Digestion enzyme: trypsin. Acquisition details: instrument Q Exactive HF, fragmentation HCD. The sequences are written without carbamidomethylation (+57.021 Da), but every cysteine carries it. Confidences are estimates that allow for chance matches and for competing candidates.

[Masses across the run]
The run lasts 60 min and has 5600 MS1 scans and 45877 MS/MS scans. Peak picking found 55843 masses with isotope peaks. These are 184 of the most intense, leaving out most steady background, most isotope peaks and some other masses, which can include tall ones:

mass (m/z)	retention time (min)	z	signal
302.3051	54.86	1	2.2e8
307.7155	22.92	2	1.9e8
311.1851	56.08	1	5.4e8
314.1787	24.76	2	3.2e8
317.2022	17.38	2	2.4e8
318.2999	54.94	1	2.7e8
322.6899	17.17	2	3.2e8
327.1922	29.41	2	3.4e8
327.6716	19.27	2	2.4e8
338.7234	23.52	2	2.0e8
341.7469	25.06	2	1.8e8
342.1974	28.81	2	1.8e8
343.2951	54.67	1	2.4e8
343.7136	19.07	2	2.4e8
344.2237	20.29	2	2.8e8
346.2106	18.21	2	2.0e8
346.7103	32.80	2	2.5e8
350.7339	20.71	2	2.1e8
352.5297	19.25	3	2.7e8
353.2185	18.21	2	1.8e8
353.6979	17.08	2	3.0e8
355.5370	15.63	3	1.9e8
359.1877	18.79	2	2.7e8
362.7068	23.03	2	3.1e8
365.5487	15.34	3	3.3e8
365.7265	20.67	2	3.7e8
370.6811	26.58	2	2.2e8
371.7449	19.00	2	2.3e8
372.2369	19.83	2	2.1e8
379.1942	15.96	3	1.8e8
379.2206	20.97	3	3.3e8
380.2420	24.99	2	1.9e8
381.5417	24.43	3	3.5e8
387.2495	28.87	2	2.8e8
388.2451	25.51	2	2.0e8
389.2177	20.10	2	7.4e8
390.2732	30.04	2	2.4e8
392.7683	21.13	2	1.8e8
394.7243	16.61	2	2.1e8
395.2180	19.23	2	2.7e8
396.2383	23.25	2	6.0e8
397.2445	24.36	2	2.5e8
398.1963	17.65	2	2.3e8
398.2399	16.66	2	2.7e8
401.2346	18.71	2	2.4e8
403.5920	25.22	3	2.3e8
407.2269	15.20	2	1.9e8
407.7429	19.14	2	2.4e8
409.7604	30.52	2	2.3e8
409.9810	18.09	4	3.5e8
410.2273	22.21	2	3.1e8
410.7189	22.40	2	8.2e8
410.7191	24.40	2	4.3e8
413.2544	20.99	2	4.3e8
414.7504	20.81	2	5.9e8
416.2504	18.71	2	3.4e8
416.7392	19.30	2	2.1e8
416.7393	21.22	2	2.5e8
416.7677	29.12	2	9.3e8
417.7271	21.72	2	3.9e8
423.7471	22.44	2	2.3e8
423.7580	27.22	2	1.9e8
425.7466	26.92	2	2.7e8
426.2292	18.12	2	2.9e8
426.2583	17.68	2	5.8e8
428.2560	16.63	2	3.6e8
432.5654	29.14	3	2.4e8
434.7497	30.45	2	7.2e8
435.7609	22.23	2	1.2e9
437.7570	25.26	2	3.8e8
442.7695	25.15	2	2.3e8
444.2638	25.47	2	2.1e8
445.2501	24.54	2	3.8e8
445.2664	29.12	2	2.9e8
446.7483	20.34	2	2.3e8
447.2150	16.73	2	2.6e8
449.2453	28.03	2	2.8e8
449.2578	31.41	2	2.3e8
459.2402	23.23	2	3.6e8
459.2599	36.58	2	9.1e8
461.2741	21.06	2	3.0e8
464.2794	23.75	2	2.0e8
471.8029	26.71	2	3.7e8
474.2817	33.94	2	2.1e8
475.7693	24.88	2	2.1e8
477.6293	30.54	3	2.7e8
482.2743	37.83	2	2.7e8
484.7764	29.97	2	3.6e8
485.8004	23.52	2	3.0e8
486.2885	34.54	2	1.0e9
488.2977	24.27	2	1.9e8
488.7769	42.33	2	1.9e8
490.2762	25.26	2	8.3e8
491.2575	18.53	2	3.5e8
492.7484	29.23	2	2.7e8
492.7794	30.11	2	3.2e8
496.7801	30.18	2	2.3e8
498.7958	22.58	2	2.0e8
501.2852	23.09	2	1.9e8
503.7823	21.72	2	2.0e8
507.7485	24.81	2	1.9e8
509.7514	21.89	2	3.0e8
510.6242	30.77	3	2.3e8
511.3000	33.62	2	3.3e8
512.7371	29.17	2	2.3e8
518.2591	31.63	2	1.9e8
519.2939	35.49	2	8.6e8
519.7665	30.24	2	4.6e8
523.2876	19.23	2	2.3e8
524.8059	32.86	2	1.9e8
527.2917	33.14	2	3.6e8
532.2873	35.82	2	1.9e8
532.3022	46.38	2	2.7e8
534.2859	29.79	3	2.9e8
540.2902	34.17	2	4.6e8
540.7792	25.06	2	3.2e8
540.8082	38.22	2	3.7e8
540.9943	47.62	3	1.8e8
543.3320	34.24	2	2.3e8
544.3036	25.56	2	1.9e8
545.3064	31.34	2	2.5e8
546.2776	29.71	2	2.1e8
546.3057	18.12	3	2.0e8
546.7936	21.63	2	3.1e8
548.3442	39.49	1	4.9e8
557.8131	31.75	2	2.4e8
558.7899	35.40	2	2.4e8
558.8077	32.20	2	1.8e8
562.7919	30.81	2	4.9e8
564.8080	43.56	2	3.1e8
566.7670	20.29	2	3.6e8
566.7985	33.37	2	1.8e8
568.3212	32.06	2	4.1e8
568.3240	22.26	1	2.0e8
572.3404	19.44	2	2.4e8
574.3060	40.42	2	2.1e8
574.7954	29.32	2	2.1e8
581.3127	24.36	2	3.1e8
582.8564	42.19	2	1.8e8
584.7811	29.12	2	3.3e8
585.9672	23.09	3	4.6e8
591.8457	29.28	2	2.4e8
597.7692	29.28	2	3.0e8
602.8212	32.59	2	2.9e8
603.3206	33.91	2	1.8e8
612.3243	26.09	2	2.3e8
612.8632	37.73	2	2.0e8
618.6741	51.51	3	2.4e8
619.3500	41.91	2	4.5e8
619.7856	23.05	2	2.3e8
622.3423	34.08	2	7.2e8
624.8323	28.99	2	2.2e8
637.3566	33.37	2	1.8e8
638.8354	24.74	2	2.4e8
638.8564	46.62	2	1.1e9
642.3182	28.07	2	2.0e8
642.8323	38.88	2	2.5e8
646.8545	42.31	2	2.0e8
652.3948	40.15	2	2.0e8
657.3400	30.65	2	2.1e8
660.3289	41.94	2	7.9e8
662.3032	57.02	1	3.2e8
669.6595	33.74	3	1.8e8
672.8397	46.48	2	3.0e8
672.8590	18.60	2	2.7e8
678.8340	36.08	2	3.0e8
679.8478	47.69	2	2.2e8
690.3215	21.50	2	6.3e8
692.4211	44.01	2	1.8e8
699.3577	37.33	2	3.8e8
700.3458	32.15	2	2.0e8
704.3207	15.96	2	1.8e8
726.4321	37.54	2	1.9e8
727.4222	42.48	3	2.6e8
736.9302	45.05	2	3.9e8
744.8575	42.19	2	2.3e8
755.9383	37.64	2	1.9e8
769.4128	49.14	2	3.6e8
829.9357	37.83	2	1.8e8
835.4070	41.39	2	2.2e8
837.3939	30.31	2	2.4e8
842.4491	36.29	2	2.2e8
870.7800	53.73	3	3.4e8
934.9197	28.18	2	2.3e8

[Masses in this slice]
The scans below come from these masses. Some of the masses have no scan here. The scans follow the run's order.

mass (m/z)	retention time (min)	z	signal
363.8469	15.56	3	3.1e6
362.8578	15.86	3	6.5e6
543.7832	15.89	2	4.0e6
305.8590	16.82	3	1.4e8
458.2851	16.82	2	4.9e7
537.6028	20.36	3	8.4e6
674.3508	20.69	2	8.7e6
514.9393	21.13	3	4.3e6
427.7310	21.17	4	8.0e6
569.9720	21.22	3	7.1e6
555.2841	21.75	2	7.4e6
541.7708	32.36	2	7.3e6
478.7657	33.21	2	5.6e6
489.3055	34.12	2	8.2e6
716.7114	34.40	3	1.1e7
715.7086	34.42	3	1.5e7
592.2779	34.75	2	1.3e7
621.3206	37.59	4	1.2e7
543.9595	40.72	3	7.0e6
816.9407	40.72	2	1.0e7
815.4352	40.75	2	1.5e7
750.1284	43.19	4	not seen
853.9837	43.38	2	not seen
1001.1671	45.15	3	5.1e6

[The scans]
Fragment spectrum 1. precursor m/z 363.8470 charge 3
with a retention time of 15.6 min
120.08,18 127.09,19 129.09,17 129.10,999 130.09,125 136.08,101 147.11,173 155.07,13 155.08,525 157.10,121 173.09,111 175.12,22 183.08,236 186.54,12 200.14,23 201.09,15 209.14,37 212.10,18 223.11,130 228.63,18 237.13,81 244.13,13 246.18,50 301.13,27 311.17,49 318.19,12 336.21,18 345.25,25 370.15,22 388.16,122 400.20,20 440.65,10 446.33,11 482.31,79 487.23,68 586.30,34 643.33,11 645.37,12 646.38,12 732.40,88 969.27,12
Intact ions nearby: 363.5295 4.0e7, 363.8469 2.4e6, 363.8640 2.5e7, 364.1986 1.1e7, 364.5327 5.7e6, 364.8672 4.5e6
What each peak is: none made
Rank 1: no reliable match

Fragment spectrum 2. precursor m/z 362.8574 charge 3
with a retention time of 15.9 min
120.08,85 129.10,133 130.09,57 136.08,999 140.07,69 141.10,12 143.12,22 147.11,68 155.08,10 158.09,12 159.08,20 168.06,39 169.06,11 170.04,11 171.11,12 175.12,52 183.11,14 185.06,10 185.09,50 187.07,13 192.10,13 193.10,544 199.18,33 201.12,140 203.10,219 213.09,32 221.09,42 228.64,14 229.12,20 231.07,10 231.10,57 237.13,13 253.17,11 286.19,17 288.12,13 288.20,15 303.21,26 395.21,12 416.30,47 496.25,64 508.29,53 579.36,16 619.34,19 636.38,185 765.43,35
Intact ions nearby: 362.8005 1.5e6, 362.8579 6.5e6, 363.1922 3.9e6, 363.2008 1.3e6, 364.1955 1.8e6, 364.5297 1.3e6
What each peak is: {"129.10": "y1-H2O", "130.09": "y1-NH3", "136.08": "Imm-Y", "147.11": "y1", "159.08": "int EG-CO", "169.06": "int EG-H2O", "187.07": "int EG", "193.10": "a2", "203.10": "int TE-CO", "213.09": "int TE-H2O", "221.09": "b2", "231.10": "int TE", "286.19": "y2-NH3", "288.12": "int TEG", "303.21": "y2", "416.30": "y3", "579.36": "y4", "636.38": "y5", "765.43": "y6"}
Rank 1: GYTEGYLRK
Probability correct: 0.99

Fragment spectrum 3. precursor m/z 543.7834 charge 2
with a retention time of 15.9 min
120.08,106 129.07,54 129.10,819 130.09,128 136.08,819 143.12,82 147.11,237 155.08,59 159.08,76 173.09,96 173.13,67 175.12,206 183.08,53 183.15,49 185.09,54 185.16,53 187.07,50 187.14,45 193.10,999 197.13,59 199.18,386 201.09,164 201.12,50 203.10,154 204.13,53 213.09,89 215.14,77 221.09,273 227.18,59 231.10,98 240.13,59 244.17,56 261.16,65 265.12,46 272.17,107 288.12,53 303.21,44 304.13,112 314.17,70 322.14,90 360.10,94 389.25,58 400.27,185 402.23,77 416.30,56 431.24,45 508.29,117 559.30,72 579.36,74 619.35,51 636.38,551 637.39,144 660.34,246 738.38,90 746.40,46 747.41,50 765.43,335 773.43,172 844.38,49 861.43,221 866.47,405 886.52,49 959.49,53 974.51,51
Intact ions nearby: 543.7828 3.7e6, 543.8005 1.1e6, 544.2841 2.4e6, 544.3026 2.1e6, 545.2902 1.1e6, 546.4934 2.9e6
Same neutral mass as scan 2, at another charge and at about the same time. Recurring here: scan 2's b2, y1, y2, y3, y4, y5 and y6.
What each peak is: {"129.10": "y1-H2O", "130.09": "y1-NH3", "136.08": "Imm-Y", "147.11": "y1", "159.08": "int EG-CO", "187.07": "int EG", "193.10": "a2", "203.10": "int TE-CO", "213.09": "int TE-H2O", "221.09": "b2", "231.10": "int TE", "265.12": "int YT", "288.12": "int TEG", "303.21": "y2", "304.13": "b3-H2O", "322.14": "b3", "416.30": "y3", "579.36": "y4", "636.38": "y5", "747.41": "y6-H2O", "765.43": "y6", "866.47": "y7"}
Rank 1: GYTEGYLRK
Probability correct: 0.99

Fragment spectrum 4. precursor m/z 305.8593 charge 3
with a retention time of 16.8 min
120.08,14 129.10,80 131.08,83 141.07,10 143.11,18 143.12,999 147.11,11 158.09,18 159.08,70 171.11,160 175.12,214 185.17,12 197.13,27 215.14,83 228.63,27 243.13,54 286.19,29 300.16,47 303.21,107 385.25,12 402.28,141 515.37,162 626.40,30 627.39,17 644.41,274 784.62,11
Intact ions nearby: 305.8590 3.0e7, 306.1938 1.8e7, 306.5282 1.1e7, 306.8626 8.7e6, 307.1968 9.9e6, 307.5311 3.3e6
What each peak is: {"131.08": "a2", "141.07": "b2-H2O", "143.12": "int GI-CO", "158.09": "y1-NH3", "159.08": "b2", "171.11": "int GI", "175.12": "y1", "215.14": "int IE-CO", "243.13": "int IE", "286.19": "y2-NH3", "300.16": "int GIE", "303.21": "y2", "385.25": "y3-NH3", "402.28": "y3", "515.37": "y4", "626.40": "y5-H2O", "644.41": "y5"}
Rank 1: TGIEIVKR
Probability correct: 0.99

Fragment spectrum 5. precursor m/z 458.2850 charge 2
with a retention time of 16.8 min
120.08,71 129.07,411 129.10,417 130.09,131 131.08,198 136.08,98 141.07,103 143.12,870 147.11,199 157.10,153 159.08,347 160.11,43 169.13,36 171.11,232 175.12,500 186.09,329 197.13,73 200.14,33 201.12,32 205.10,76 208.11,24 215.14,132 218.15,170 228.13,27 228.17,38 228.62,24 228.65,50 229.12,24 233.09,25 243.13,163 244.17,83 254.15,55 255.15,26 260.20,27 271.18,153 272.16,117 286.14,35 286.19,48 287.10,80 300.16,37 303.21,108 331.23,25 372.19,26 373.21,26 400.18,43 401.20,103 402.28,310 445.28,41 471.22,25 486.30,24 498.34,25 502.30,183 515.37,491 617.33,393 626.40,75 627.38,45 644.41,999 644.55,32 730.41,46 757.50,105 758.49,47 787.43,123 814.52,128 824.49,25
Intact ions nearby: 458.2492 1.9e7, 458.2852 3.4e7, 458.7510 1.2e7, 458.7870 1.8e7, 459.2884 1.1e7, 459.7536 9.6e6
Same neutral mass as scan 4, in a different charge state and at about the same time. The peaks in common include scan 4's b2, y1, y2, y3, y4 and y5.
What each peak is: {"131.08": "a2", "141.07": "b2-H2O", "143.12": "int GI-CO", "159.08": "b2", "171.11": "int GI", "175.12": "y1", "215.14": "int IE-CO", "228.17": "int VK", "243.13": "int IE", "244.17": "a3", "254.15": "b3-H2O", "272.16": "b3", "286.19": "y2-NH3", "300.16": "int GIE", "303.21": "y2", "373.21": "a4", "401.20": "b4", "402.28": "y3", "498.34": "y4-NH3", "515.37": "y4", "626.40": "y5-H2O", "627.38": "y5-NH3", "644.41": "y5", "814.52": "y7"}
Rank 1: TGIEIVKR
Probability correct: 0.99

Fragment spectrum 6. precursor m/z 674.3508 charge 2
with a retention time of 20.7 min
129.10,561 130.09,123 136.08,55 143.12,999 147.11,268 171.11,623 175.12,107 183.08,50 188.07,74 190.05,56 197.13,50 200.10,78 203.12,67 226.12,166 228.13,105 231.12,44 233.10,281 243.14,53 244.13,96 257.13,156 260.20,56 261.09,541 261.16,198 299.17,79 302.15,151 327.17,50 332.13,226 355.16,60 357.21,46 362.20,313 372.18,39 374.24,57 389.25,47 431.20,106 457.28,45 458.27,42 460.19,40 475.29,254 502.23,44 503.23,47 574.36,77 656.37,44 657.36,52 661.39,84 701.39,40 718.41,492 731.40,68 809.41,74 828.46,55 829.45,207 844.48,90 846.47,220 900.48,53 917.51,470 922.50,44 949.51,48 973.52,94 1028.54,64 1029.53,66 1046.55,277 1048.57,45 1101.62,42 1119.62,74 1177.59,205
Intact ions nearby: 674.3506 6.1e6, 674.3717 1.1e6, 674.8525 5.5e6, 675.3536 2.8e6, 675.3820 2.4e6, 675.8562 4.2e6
What each peak is: {"129.10": "y1-H2O", "130.09": "y1-NH3", "143.12": "a2", "147.11": "y1", "171.11": "b2", "200.10": "int AQ", "203.12": "int VM-CO", "231.12": "int VM", "233.10": "int ME-CO", "243.14": "y2-H2O", "244.13": "y2-NH3", "261.09": "int ME", "261.16": "y2", "302.15": "b3", "332.13": "int MEA", "357.21": "int GSVL", "362.20": "y3", "431.20": "b4", "457.28": "y4-H2O", "460.19": "int MEAQ", "475.29": "y4", "502.23": "b5", "574.36": "y5", "661.39": "y6", "718.41": "y7", "828.46": "y8-H2O", "829.45": "y8-NH3", "846.47": "y8", "900.48": "y9-NH3", "917.51": "y9", "1028.54": "y10-H2O", "1046.55": "y10", "1177.59": "y11"}
Rank 1: AVMEAQGSVLTNK
Probability correct: 0.99

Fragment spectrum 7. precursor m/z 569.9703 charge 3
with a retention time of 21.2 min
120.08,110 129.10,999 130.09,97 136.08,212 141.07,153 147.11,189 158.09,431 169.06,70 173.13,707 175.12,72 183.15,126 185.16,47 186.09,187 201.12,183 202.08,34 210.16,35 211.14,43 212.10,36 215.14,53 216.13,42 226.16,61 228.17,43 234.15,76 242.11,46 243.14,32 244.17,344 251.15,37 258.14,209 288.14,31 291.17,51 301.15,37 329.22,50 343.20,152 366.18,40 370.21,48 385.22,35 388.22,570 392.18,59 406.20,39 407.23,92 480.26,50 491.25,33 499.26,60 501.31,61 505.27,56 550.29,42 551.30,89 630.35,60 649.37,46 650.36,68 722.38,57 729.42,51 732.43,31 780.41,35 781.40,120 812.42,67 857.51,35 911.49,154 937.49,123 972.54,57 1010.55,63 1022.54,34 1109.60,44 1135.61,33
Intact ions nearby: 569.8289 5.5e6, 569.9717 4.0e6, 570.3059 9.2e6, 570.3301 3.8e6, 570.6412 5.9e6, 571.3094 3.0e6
What each peak is: {"129.10": "y1-H2O", "130.09": "y1-NH3", "147.11": "y1", "158.09": "a2", "169.06": "b2-NH3", "186.09": "b2", "216.13": "y2-H2O", "234.15": "y2", "242.11": "int PGS", "291.17": "y3", "301.15": "int NSV", "366.18": "int LHD", "370.21": "y4-H2O", "388.22": "y4", "480.26": "int HDKV", "501.31": "y5", "630.35": "y6", "729.42": "y7", "781.40": "b15++", "857.51": "y8", "972.54": "y9", "1109.60": "y10"}
Rank 1: NANSVLHDKVEIPGSK
Probability correct: 0.99

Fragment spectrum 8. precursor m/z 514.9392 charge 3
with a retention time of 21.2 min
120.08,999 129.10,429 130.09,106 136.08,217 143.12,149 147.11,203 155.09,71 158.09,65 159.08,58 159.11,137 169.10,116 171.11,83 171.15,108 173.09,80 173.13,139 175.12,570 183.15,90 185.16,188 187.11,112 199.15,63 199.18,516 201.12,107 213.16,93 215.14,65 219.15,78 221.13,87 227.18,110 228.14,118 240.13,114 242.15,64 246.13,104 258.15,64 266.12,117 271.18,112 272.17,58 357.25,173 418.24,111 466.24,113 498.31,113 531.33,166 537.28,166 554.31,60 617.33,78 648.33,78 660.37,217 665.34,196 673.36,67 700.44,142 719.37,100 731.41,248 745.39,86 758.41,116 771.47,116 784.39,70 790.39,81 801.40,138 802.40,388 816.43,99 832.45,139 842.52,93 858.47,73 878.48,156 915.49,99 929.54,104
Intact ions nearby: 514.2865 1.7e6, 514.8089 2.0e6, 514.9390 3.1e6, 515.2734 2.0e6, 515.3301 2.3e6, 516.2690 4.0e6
What each peak is: {"120.08": "Imm-F", "158.09": "y1-NH3", "175.12": "y1", "266.12": "b2", "418.24": "y3", "466.24": "b4", "531.33": "y4", "537.28": "b5", "660.37": "y5", "665.34": "b6", "731.41": "y6", "878.48": "y7"}
Rank 1: HQSIAQFAEIKDR
Probability correct: 0.99

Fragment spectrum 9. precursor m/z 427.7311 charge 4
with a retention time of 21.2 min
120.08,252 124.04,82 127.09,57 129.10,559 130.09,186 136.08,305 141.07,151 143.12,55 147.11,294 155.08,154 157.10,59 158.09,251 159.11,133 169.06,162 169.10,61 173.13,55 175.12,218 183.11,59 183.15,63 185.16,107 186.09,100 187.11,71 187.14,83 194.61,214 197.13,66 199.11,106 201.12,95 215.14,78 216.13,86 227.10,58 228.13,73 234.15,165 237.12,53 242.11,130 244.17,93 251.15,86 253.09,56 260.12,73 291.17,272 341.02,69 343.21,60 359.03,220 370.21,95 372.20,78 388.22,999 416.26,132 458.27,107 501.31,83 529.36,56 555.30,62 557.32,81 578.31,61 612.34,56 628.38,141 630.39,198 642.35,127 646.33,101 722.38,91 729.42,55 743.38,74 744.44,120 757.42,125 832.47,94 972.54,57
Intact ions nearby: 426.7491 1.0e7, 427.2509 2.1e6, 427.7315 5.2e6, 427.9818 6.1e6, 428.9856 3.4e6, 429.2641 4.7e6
The same neutral mass as scan 7, in a different charge state and at about the same time. Recurring here: that scan's b2, y1, y2, y3, y4, y5, y7 and y9.
What each peak is: {"129.10": "y1-H2O", "130.09": "y1-NH3", "147.11": "y1", "158.09": "a2", "169.06": "b2-NH3", "186.09": "b2", "194.61": "y4++", "216.13": "y2-H2O", "234.15": "y2", "242.11": "int PGS", "291.17": "y3", "370.21": "y4-H2O", "388.22": "y4", "501.31": "y5", "555.30": "y10++", "729.42": "y7", "972.54": "y9"}
Rank 1: NANSVLHDKVEIPGSK
Probability correct: 0.99

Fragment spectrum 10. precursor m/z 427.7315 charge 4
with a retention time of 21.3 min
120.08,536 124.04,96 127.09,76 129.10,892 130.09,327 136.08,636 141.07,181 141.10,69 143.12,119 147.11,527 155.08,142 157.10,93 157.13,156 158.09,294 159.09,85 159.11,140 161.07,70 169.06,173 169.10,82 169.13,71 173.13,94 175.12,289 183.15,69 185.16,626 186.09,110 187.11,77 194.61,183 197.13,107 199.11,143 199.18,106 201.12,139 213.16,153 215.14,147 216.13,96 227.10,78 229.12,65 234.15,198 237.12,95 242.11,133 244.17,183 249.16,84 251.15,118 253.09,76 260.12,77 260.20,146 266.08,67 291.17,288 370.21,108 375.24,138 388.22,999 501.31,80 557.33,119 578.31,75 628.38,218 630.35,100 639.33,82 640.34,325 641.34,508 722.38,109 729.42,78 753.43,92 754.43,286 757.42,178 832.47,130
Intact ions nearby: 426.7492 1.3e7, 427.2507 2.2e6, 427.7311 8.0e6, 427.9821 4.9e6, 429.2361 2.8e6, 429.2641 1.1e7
Same precursor as scan 9 and at about the same time. The peaks in common include that scan's b2, y1, y2, y3, y4, y4++, y5 and y7.
What each peak is: {"129.10": "y1-H2O", "130.09": "y1-NH3", "147.11": "y1", "158.09": "a2", "169.06": "b2-NH3", "186.09": "b2", "194.61": "y4++", "216.13": "y2-H2O", "234.15": "y2", "242.11": "int PGS", "291.17": "y3", "370.21": "y4-H2O", "388.22": "y4", "501.31": "y5", "630.35": "y6", "729.42": "y7"}
Rank 1: NANSVLHDKVEIPGSK
Probability correct: 0.99

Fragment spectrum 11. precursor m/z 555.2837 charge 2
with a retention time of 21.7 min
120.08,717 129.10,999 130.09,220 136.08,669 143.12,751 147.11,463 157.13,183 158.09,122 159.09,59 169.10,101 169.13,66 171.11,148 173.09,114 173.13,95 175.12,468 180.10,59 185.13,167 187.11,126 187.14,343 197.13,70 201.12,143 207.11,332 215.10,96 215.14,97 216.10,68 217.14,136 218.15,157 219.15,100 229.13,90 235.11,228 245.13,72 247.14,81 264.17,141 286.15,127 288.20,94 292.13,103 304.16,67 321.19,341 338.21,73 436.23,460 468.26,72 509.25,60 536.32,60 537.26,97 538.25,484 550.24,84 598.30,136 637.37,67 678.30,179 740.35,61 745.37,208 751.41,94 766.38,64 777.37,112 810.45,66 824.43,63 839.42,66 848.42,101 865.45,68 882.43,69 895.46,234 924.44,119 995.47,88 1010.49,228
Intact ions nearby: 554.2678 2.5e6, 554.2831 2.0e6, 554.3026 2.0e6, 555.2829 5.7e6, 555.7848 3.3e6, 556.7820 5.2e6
What each peak is: {"120.08": "Imm-F", "158.09": "y1-NH3", "175.12": "y1", "187.11": "a2", "215.10": "b2", "288.20": "y2", "536.32": "y4", "637.37": "y5", "751.41": "y6", "895.46": "y8", "1010.49": "y9"}
Rank 1: VDGSNTTFLR
Probability correct: 0.99

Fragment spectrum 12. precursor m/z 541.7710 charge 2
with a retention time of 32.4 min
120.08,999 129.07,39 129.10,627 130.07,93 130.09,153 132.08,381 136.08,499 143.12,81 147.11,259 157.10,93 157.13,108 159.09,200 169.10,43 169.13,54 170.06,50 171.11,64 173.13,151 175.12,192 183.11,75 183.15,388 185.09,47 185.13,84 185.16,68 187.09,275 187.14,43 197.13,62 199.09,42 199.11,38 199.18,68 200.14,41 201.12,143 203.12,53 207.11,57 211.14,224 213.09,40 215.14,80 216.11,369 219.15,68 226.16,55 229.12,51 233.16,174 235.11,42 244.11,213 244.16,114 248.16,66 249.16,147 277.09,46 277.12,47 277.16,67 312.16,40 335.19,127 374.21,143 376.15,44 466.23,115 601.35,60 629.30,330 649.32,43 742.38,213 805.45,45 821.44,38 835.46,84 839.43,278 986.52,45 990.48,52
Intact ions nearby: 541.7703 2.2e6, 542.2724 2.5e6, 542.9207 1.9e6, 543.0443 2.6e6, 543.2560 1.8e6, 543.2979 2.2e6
What each peak is: {"129.10": "y1-H2O", "130.09": "y1-NH3", "136.08": "Imm-Y", "147.11": "y1", "159.09": "Imm-W", "216.11": "a2", "244.11": "b2", "248.16": "y2", "335.19": "y3", "374.21": "int PLY", "466.23": "y4", "629.30": "y5", "742.38": "y6", "839.43": "y7"}
Rank 1: GWPLYMSTK
Probability correct: 0.99

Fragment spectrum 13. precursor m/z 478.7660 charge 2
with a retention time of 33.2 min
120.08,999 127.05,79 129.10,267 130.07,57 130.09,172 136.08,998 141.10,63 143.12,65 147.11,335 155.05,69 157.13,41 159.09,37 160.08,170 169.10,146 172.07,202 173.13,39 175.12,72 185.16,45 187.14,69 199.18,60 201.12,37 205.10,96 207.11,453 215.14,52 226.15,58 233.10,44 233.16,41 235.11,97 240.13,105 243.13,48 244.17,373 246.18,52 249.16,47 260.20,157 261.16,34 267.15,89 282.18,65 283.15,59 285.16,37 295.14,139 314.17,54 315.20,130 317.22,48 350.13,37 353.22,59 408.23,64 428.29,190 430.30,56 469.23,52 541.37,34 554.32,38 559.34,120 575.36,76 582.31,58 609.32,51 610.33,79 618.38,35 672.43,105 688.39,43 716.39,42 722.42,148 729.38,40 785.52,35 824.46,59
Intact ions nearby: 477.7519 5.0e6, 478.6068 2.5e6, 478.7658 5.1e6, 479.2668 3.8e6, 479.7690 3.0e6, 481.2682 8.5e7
What each peak is: {"120.08": "Imm-F", "129.10": "y1-H2O", "130.09": "y1-NH3", "136.08": "Imm-Y", "141.10": "int AP-CO", "147.11": "y1", "169.10": "int AP", "207.11": "a2", "226.15": "y2-H2O", "233.16": "int FI-CO", "235.11": "b2", "244.17": "y2", "261.16": "int FI", "267.15": "int FF-CO", "282.18": "int IAP", "295.14": "int FF", "315.20": "y3", "408.23": "int FFI", "428.29": "y4", "575.36": "y5", "722.42": "y6"}
Rank 1: AYFFIAPK
Probability correct: 0.99

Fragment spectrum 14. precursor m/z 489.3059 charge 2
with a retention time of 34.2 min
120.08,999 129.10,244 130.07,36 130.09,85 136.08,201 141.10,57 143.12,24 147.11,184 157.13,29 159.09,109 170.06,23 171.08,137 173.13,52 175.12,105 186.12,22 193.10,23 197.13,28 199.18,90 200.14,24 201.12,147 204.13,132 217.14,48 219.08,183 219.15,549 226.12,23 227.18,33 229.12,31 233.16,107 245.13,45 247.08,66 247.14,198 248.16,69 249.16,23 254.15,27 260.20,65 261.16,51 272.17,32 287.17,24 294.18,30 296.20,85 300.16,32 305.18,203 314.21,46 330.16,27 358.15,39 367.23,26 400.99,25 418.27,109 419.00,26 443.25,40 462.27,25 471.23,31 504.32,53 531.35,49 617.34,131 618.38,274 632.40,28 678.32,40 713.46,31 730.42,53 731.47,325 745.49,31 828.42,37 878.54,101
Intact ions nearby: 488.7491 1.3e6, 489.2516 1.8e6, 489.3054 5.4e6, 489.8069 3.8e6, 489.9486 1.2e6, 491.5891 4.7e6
What each peak is: {"120.08": "Imm-F", "129.10": "y1-H2O", "130.09": "y1-NH3", "147.11": "y1", "199.18": "int LI-CO", "201.12": "y4-NH3++", "219.15": "a2", "227.18": "int LI", "233.16": "int FI-CO", "247.14": "b2", "248.16": "y2", "261.16": "int FI", "287.17": "y3-H2O", "296.20": "int ISL-H2O", "305.18": "y3", "314.21": "int ISL", "418.27": "y4", "531.35": "y5", "618.38": "y6", "713.46": "y7-H2O", "731.47": "y7", "878.54": "y8"}
Rank 1: VFISLIGTK
Probability correct: 0.99

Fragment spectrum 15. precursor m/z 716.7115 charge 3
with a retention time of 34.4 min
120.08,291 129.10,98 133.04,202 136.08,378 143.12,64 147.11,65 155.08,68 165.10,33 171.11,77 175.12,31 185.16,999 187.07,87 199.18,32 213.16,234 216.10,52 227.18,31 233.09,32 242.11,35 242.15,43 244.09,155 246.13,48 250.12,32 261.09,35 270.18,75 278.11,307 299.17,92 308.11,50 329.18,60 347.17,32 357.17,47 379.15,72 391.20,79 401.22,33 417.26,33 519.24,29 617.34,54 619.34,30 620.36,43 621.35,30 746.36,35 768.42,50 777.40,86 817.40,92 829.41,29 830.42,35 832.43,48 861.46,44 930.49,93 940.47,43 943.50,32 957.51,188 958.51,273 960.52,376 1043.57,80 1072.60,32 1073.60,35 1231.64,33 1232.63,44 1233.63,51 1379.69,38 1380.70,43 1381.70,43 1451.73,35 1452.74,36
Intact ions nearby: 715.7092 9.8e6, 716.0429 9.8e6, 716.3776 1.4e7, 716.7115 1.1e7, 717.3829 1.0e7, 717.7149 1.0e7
What each peak is: {"120.08": "Imm-F", "129.10": "y1-H2O", "133.04": "Imm-C(cam)", "147.11": "y1", "185.16": "a2", "213.16": "b2", "242.11": "int PGS", "244.09": "int GEG", "270.18": "b3", "299.17": "int GLQ", "347.17": "int QAF", "357.17": "int IGEG", "417.26": "y3", "617.34": "y5", "768.42": "b8", "957.51": "y9", "958.51": "y9 iso1"}
Rank 1: VIGEGLQAFCIPGSVAENRK via the M+3 peak
Probability correct: 0.75

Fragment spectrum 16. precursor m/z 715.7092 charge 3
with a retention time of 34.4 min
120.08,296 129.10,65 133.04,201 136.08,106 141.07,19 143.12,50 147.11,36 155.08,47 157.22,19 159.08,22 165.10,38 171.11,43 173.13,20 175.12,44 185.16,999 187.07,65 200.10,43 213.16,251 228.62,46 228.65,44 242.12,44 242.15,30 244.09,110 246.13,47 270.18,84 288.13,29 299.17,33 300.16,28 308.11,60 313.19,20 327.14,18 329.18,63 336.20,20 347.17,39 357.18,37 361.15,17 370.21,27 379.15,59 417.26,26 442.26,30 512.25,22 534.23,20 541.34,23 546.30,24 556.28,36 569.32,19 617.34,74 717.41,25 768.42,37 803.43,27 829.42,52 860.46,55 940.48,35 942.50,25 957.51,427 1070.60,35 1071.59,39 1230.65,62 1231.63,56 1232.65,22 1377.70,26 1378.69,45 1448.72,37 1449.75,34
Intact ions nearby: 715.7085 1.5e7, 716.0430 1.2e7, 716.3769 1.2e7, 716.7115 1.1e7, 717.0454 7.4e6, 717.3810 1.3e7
What each peak is: {"120.08": "Imm-F", "129.10": "y1-H2O", "133.04": "Imm-C(cam)", "143.12": "int IG-CO", "147.11": "y1", "155.08": "int PG", "159.08": "int GE-CO", "171.11": "int IG", "185.16": "a2", "187.07": "int GE", "200.10": "int QA", "213.16": "b2", "242.12": "int PGS", "242.15": "int LQ", "244.09": "int EN", "270.18": "b3", "299.17": "int GLQ", "300.16": "int IGE", "308.11": "int FC", "313.19": "int LQA", "347.17": "int QAF", "357.18": "int IGEG", "370.21": "int GLQA", "417.26": "y3", "546.30": "y4", "569.32": "b6", "617.34": "y5", "768.42": "b8", "803.43": "y7", "860.46": "y8", "940.48": "y9-NH3", "957.51": "y9", "1070.60": "y10", "1071.59": "y10 iso1", "1377.70": "y12", "1448.72": "y13"}
Rank 1: VIGEGLQAFCIPGSVAENRK
Probability correct: 0.99

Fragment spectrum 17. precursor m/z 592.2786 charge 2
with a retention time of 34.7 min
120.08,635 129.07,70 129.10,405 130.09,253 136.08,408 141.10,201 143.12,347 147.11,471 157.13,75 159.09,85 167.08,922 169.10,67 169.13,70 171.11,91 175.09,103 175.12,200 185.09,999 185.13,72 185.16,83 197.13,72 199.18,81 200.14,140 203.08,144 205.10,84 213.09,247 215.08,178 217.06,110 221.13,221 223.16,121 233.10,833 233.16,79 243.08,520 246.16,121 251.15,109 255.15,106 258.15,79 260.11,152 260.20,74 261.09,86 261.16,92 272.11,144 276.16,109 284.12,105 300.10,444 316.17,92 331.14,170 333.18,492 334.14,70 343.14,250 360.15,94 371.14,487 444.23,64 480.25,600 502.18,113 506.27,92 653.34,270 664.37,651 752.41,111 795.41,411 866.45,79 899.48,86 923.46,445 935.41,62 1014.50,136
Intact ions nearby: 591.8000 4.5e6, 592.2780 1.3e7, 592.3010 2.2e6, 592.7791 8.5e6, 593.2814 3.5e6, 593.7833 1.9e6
What each peak is: {"120.08": "Imm-F", "129.07": "int GA", "129.10": "y1-H2O", "130.09": "y1-NH3", "147.11": "y1", "157.13": "int AL-CO", "175.09": "int AM-CO", "185.13": "int AL", "203.08": "int AM", "205.10": "int FG", "233.10": "a2", "243.08": "b2-H2O", "258.15": "y2-H2O", "260.11": "int MGA", "261.09": "b2", "261.16": "int LF", "276.16": "y2", "300.10": "b3-H2O", "316.17": "int MAL", "331.14": "int GAMA", "333.18": "y3", "334.14": "int FGE", "371.14": "b4-H2O", "480.25": "y4", "502.18": "b5-H2O", "664.37": "y6", "795.41": "y7", "866.45": "y8", "923.46": "y9"}
Rank 1: EMGAMALFGEK
Probability correct: 0.99
Probably co-isolated: APDFVFYAPR (2+), giving b2 169.10, y1 175.12, b3 284.12, y4 506.27, y5 653.34, y6 752.41, y7 899.48, y8 1014.50

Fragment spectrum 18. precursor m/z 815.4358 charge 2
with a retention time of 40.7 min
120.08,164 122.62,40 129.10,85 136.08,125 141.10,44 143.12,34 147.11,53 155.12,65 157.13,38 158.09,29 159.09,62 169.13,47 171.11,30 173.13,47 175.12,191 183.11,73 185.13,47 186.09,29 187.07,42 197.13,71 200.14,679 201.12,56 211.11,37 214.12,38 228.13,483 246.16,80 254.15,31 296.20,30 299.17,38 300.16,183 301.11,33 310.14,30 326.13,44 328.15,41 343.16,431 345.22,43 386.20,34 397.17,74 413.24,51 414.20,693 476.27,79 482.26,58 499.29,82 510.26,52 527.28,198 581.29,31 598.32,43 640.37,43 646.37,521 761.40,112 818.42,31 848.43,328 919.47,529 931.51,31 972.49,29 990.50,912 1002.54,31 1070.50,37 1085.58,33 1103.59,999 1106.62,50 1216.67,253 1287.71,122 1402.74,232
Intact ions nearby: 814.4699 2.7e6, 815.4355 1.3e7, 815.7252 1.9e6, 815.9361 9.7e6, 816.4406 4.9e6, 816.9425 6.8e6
What each peak is: {"143.12": "int GI-CO", "157.13": "int AI-CO", "158.09": "y1-NH3", "171.11": "int GI", "175.12": "y1", "185.13": "int AI", "187.07": "int DA", "200.14": "a2", "211.11": "b2-NH3", "228.13": "b2", "246.16": "y2", "300.16": "int IDA", "326.13": "b3-NH3", "343.16": "b3", "345.22": "y3", "386.20": "a4", "397.17": "b4-NH3", "413.24": "int IDAI", "414.20": "b4", "476.27": "y4", "499.29": "a5", "510.26": "b5-NH3", "527.28": "b5", "640.37": "b6", "646.37": "y6", "761.40": "y7", "848.43": "y8", "919.47": "y9", "972.49": "y10-H2O", "990.50": "y10", "1085.58": "y11-H2O", "1103.59": "y11", "1216.67": "y12", "1287.71": "y13", "1402.74": "y14"}
Rank 1: NIDAIIAASDGIMVAR
Probability correct: 0.99

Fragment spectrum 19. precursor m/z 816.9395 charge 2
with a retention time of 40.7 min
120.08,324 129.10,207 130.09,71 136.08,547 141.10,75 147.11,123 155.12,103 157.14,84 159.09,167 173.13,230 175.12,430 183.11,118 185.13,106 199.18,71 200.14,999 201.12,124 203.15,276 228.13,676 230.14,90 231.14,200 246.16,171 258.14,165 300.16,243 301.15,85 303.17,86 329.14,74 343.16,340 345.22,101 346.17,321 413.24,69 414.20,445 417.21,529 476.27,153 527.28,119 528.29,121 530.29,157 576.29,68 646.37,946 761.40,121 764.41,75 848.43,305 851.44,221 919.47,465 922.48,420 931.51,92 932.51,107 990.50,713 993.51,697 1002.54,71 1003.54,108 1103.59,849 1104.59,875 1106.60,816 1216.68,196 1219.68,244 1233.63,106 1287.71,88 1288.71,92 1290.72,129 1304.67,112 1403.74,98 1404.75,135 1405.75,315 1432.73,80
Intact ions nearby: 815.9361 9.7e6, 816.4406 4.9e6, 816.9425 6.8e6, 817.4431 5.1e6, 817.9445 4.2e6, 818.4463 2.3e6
What each peak is: {"157.14": "int AI-CO", "175.12": "y1", "185.13": "int AI", "200.14": "a2", "228.13": "b2", "246.16": "y2", "300.16": "int IDA", "343.16": "b3", "345.22": "y3", "413.24": "int IDAI", "414.20": "b4", "476.27": "y4", "527.28": "b5", "528.29": "b5 iso1", "646.37": "y6", "761.40": "y7", "848.43": "y8", "919.47": "y9", "990.50": "y10", "1103.59": "y11", "1104.59": "y11 iso1", "1216.68": "y12", "1287.71": "y13", "1288.71": "y13 iso1"}
Rank 1: NIDAIIAASDGIMVAR via the M+3 peak
Probability correct: 0.99

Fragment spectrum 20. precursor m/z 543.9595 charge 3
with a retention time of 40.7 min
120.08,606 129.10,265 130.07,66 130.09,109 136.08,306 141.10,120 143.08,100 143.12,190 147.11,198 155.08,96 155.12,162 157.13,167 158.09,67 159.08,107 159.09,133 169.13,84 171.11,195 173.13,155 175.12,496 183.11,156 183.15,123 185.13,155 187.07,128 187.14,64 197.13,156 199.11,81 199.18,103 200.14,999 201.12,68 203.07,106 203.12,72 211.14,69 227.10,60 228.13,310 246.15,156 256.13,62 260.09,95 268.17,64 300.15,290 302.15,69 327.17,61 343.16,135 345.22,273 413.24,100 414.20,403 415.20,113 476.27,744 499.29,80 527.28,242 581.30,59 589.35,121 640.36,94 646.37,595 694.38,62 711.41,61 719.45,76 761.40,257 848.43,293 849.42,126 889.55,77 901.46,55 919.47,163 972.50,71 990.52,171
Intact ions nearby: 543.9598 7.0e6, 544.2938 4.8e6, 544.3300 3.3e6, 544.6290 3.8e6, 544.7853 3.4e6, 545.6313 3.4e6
The same neutral mass as scan 18, in a different charge state and at about the same time. The peaks in common include that scan's y1, y2, y3, y4, y6, y7, y8 and y9.
What each peak is: {"143.08": "int AA", "143.12": "int GI-CO", "157.13": "int AI-CO", "158.09": "y1-NH3", "159.08": "int AS", "171.11": "int GI", "175.12": "y1", "185.13": "int AI", "187.07": "int DA", "200.14": "a2", "203.07": "int SD", "228.13": "b2", "246.15": "y2", "260.09": "int SDG", "300.15": "int IDA", "302.15": "int GIM", "343.16": "b3", "345.22": "y3", "413.24": "int IDAI", "414.20": "b4", "476.27": "y4", "499.29": "a5", "527.28": "b5", "589.35": "y5", "640.36": "b6", "646.37": "y6", "694.38": "b7-NH3", "711.41": "b7", "761.40": "y7", "848.43": "y8", "901.46": "y9-H2O", "919.47": "y9", "972.50": "y10-H2O"}
Rank 1: NIDAIIAASDGIMVAR
Probability correct: 0.99

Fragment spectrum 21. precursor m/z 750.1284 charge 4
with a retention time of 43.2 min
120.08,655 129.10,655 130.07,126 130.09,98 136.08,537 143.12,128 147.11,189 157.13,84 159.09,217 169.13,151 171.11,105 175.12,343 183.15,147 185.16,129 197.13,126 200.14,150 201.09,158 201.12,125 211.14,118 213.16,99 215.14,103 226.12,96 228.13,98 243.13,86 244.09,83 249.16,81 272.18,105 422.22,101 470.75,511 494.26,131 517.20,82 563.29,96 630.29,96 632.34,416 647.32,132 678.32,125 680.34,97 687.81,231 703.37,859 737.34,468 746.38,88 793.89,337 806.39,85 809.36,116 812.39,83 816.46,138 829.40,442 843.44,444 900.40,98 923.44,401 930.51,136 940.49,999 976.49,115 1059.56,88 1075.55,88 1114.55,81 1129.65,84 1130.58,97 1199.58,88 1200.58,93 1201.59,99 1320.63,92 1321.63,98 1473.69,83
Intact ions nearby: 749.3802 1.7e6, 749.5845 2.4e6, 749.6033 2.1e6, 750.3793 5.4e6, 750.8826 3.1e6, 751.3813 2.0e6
What each peak is: {"129.10": "y1-H2O", "130.09": "y1-NH3", "136.08": "Imm-Y", "143.12": "int VA-CO", "147.11": "y1", "159.09": "Imm-W", "169.13": "int PV-CO", "171.11": "int VA", "183.15": "int LP-CO", "185.16": "int VI-CO", "197.13": "int PV", "201.09": "int AE", "211.14": "int LP", "213.16": "int VI", "422.22": "y7++", "470.75": "y8++", "494.26": "int PPVAE", "517.20": "b4", "630.29": "b5", "647.32": "y5", "680.34": "int PPVAEW", "687.81": "b11++", "737.34": "b12++", "746.38": "y6", "793.89": "b13++", "829.40": "b14++", "843.44": "y7", "923.44": "b16++", "940.49": "y8", "1473.69": "b12"}
Rank 1: SYEHLCALRDEVIAMGVLPPVAEWNK
Probability correct: 0.90

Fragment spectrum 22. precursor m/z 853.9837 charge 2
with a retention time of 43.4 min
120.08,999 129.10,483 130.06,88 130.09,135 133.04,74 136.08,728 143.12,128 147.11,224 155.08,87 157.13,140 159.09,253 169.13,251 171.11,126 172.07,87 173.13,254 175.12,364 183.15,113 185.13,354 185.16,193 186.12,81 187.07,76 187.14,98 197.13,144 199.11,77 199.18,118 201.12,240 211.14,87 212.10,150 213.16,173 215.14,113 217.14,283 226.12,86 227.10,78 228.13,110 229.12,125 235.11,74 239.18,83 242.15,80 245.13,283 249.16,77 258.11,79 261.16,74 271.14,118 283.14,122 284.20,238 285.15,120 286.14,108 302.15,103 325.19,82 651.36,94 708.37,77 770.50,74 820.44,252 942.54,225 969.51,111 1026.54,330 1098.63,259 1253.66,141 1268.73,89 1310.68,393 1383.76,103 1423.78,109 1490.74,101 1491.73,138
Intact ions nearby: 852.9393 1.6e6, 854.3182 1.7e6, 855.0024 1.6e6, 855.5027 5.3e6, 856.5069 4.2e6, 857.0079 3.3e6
What each peak is: {"120.08": "Imm-F", "136.08": "Imm-Y", "157.13": "a2", "172.07": "int GGG", "175.12": "y1", "185.13": "b2", "228.13": "int IGG", "284.20": "b3", "285.15": "int IGGG", "969.51": "y9", "1026.54": "y10", "1253.66": "y13", "1310.68": "y14", "1423.78": "y15"}
Rank 1: IAVIGGGIGGTAAAYFLR
Probability correct: 0.90

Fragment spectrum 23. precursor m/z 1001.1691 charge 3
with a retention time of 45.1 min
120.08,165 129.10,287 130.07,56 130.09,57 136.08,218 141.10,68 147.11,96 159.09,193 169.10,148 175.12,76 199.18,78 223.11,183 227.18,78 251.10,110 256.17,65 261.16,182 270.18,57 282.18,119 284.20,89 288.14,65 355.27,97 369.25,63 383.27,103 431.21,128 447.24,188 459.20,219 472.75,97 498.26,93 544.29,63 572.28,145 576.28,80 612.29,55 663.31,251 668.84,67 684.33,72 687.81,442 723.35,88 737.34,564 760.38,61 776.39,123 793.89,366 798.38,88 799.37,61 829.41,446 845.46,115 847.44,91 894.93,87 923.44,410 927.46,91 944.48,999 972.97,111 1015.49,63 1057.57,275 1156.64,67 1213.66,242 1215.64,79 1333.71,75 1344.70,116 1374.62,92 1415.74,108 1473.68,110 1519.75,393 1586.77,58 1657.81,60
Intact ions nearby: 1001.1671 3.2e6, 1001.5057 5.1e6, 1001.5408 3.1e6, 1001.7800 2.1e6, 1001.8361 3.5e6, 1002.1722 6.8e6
What each peak is: none made
Rank 1: unassigned

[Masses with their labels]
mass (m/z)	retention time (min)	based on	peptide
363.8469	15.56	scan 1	unknown
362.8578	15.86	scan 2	GYTEGYLRK
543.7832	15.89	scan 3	GYTEGYLRK
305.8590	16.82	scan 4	TGIEIVKR
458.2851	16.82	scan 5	TGIEIVKR
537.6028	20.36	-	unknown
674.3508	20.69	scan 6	AVMEAQGSVLTNK
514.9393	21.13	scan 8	HQSIAQFAEIKDR
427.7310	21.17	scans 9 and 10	NANSVLHDKVEIPGSK
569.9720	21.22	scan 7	NANSVLHDKVEIPGSK
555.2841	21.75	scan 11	VDGSNTTFLR
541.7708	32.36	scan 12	GWPLYMSTK
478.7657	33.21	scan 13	AYFFIAPK
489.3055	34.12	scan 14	VFISLIGTK
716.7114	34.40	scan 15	VIGEGLQAFCIPGSVAENRK via the M+3 peak (uncertain)
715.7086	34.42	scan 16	VIGEGLQAFCIPGSVAENRK
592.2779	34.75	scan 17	EMGAMALFGEK
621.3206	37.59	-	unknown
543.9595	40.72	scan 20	NIDAIIAASDGIMVAR
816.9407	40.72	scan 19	NIDAIIAASDGIMVAR via the M+3 peak
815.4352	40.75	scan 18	NIDAIIAASDGIMVAR
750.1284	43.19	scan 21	SYEHLCALRDEVIAMGVLPPVAEWNK
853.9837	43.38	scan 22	IAVIGGGIGGTAAAYFLR
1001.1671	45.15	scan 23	unknown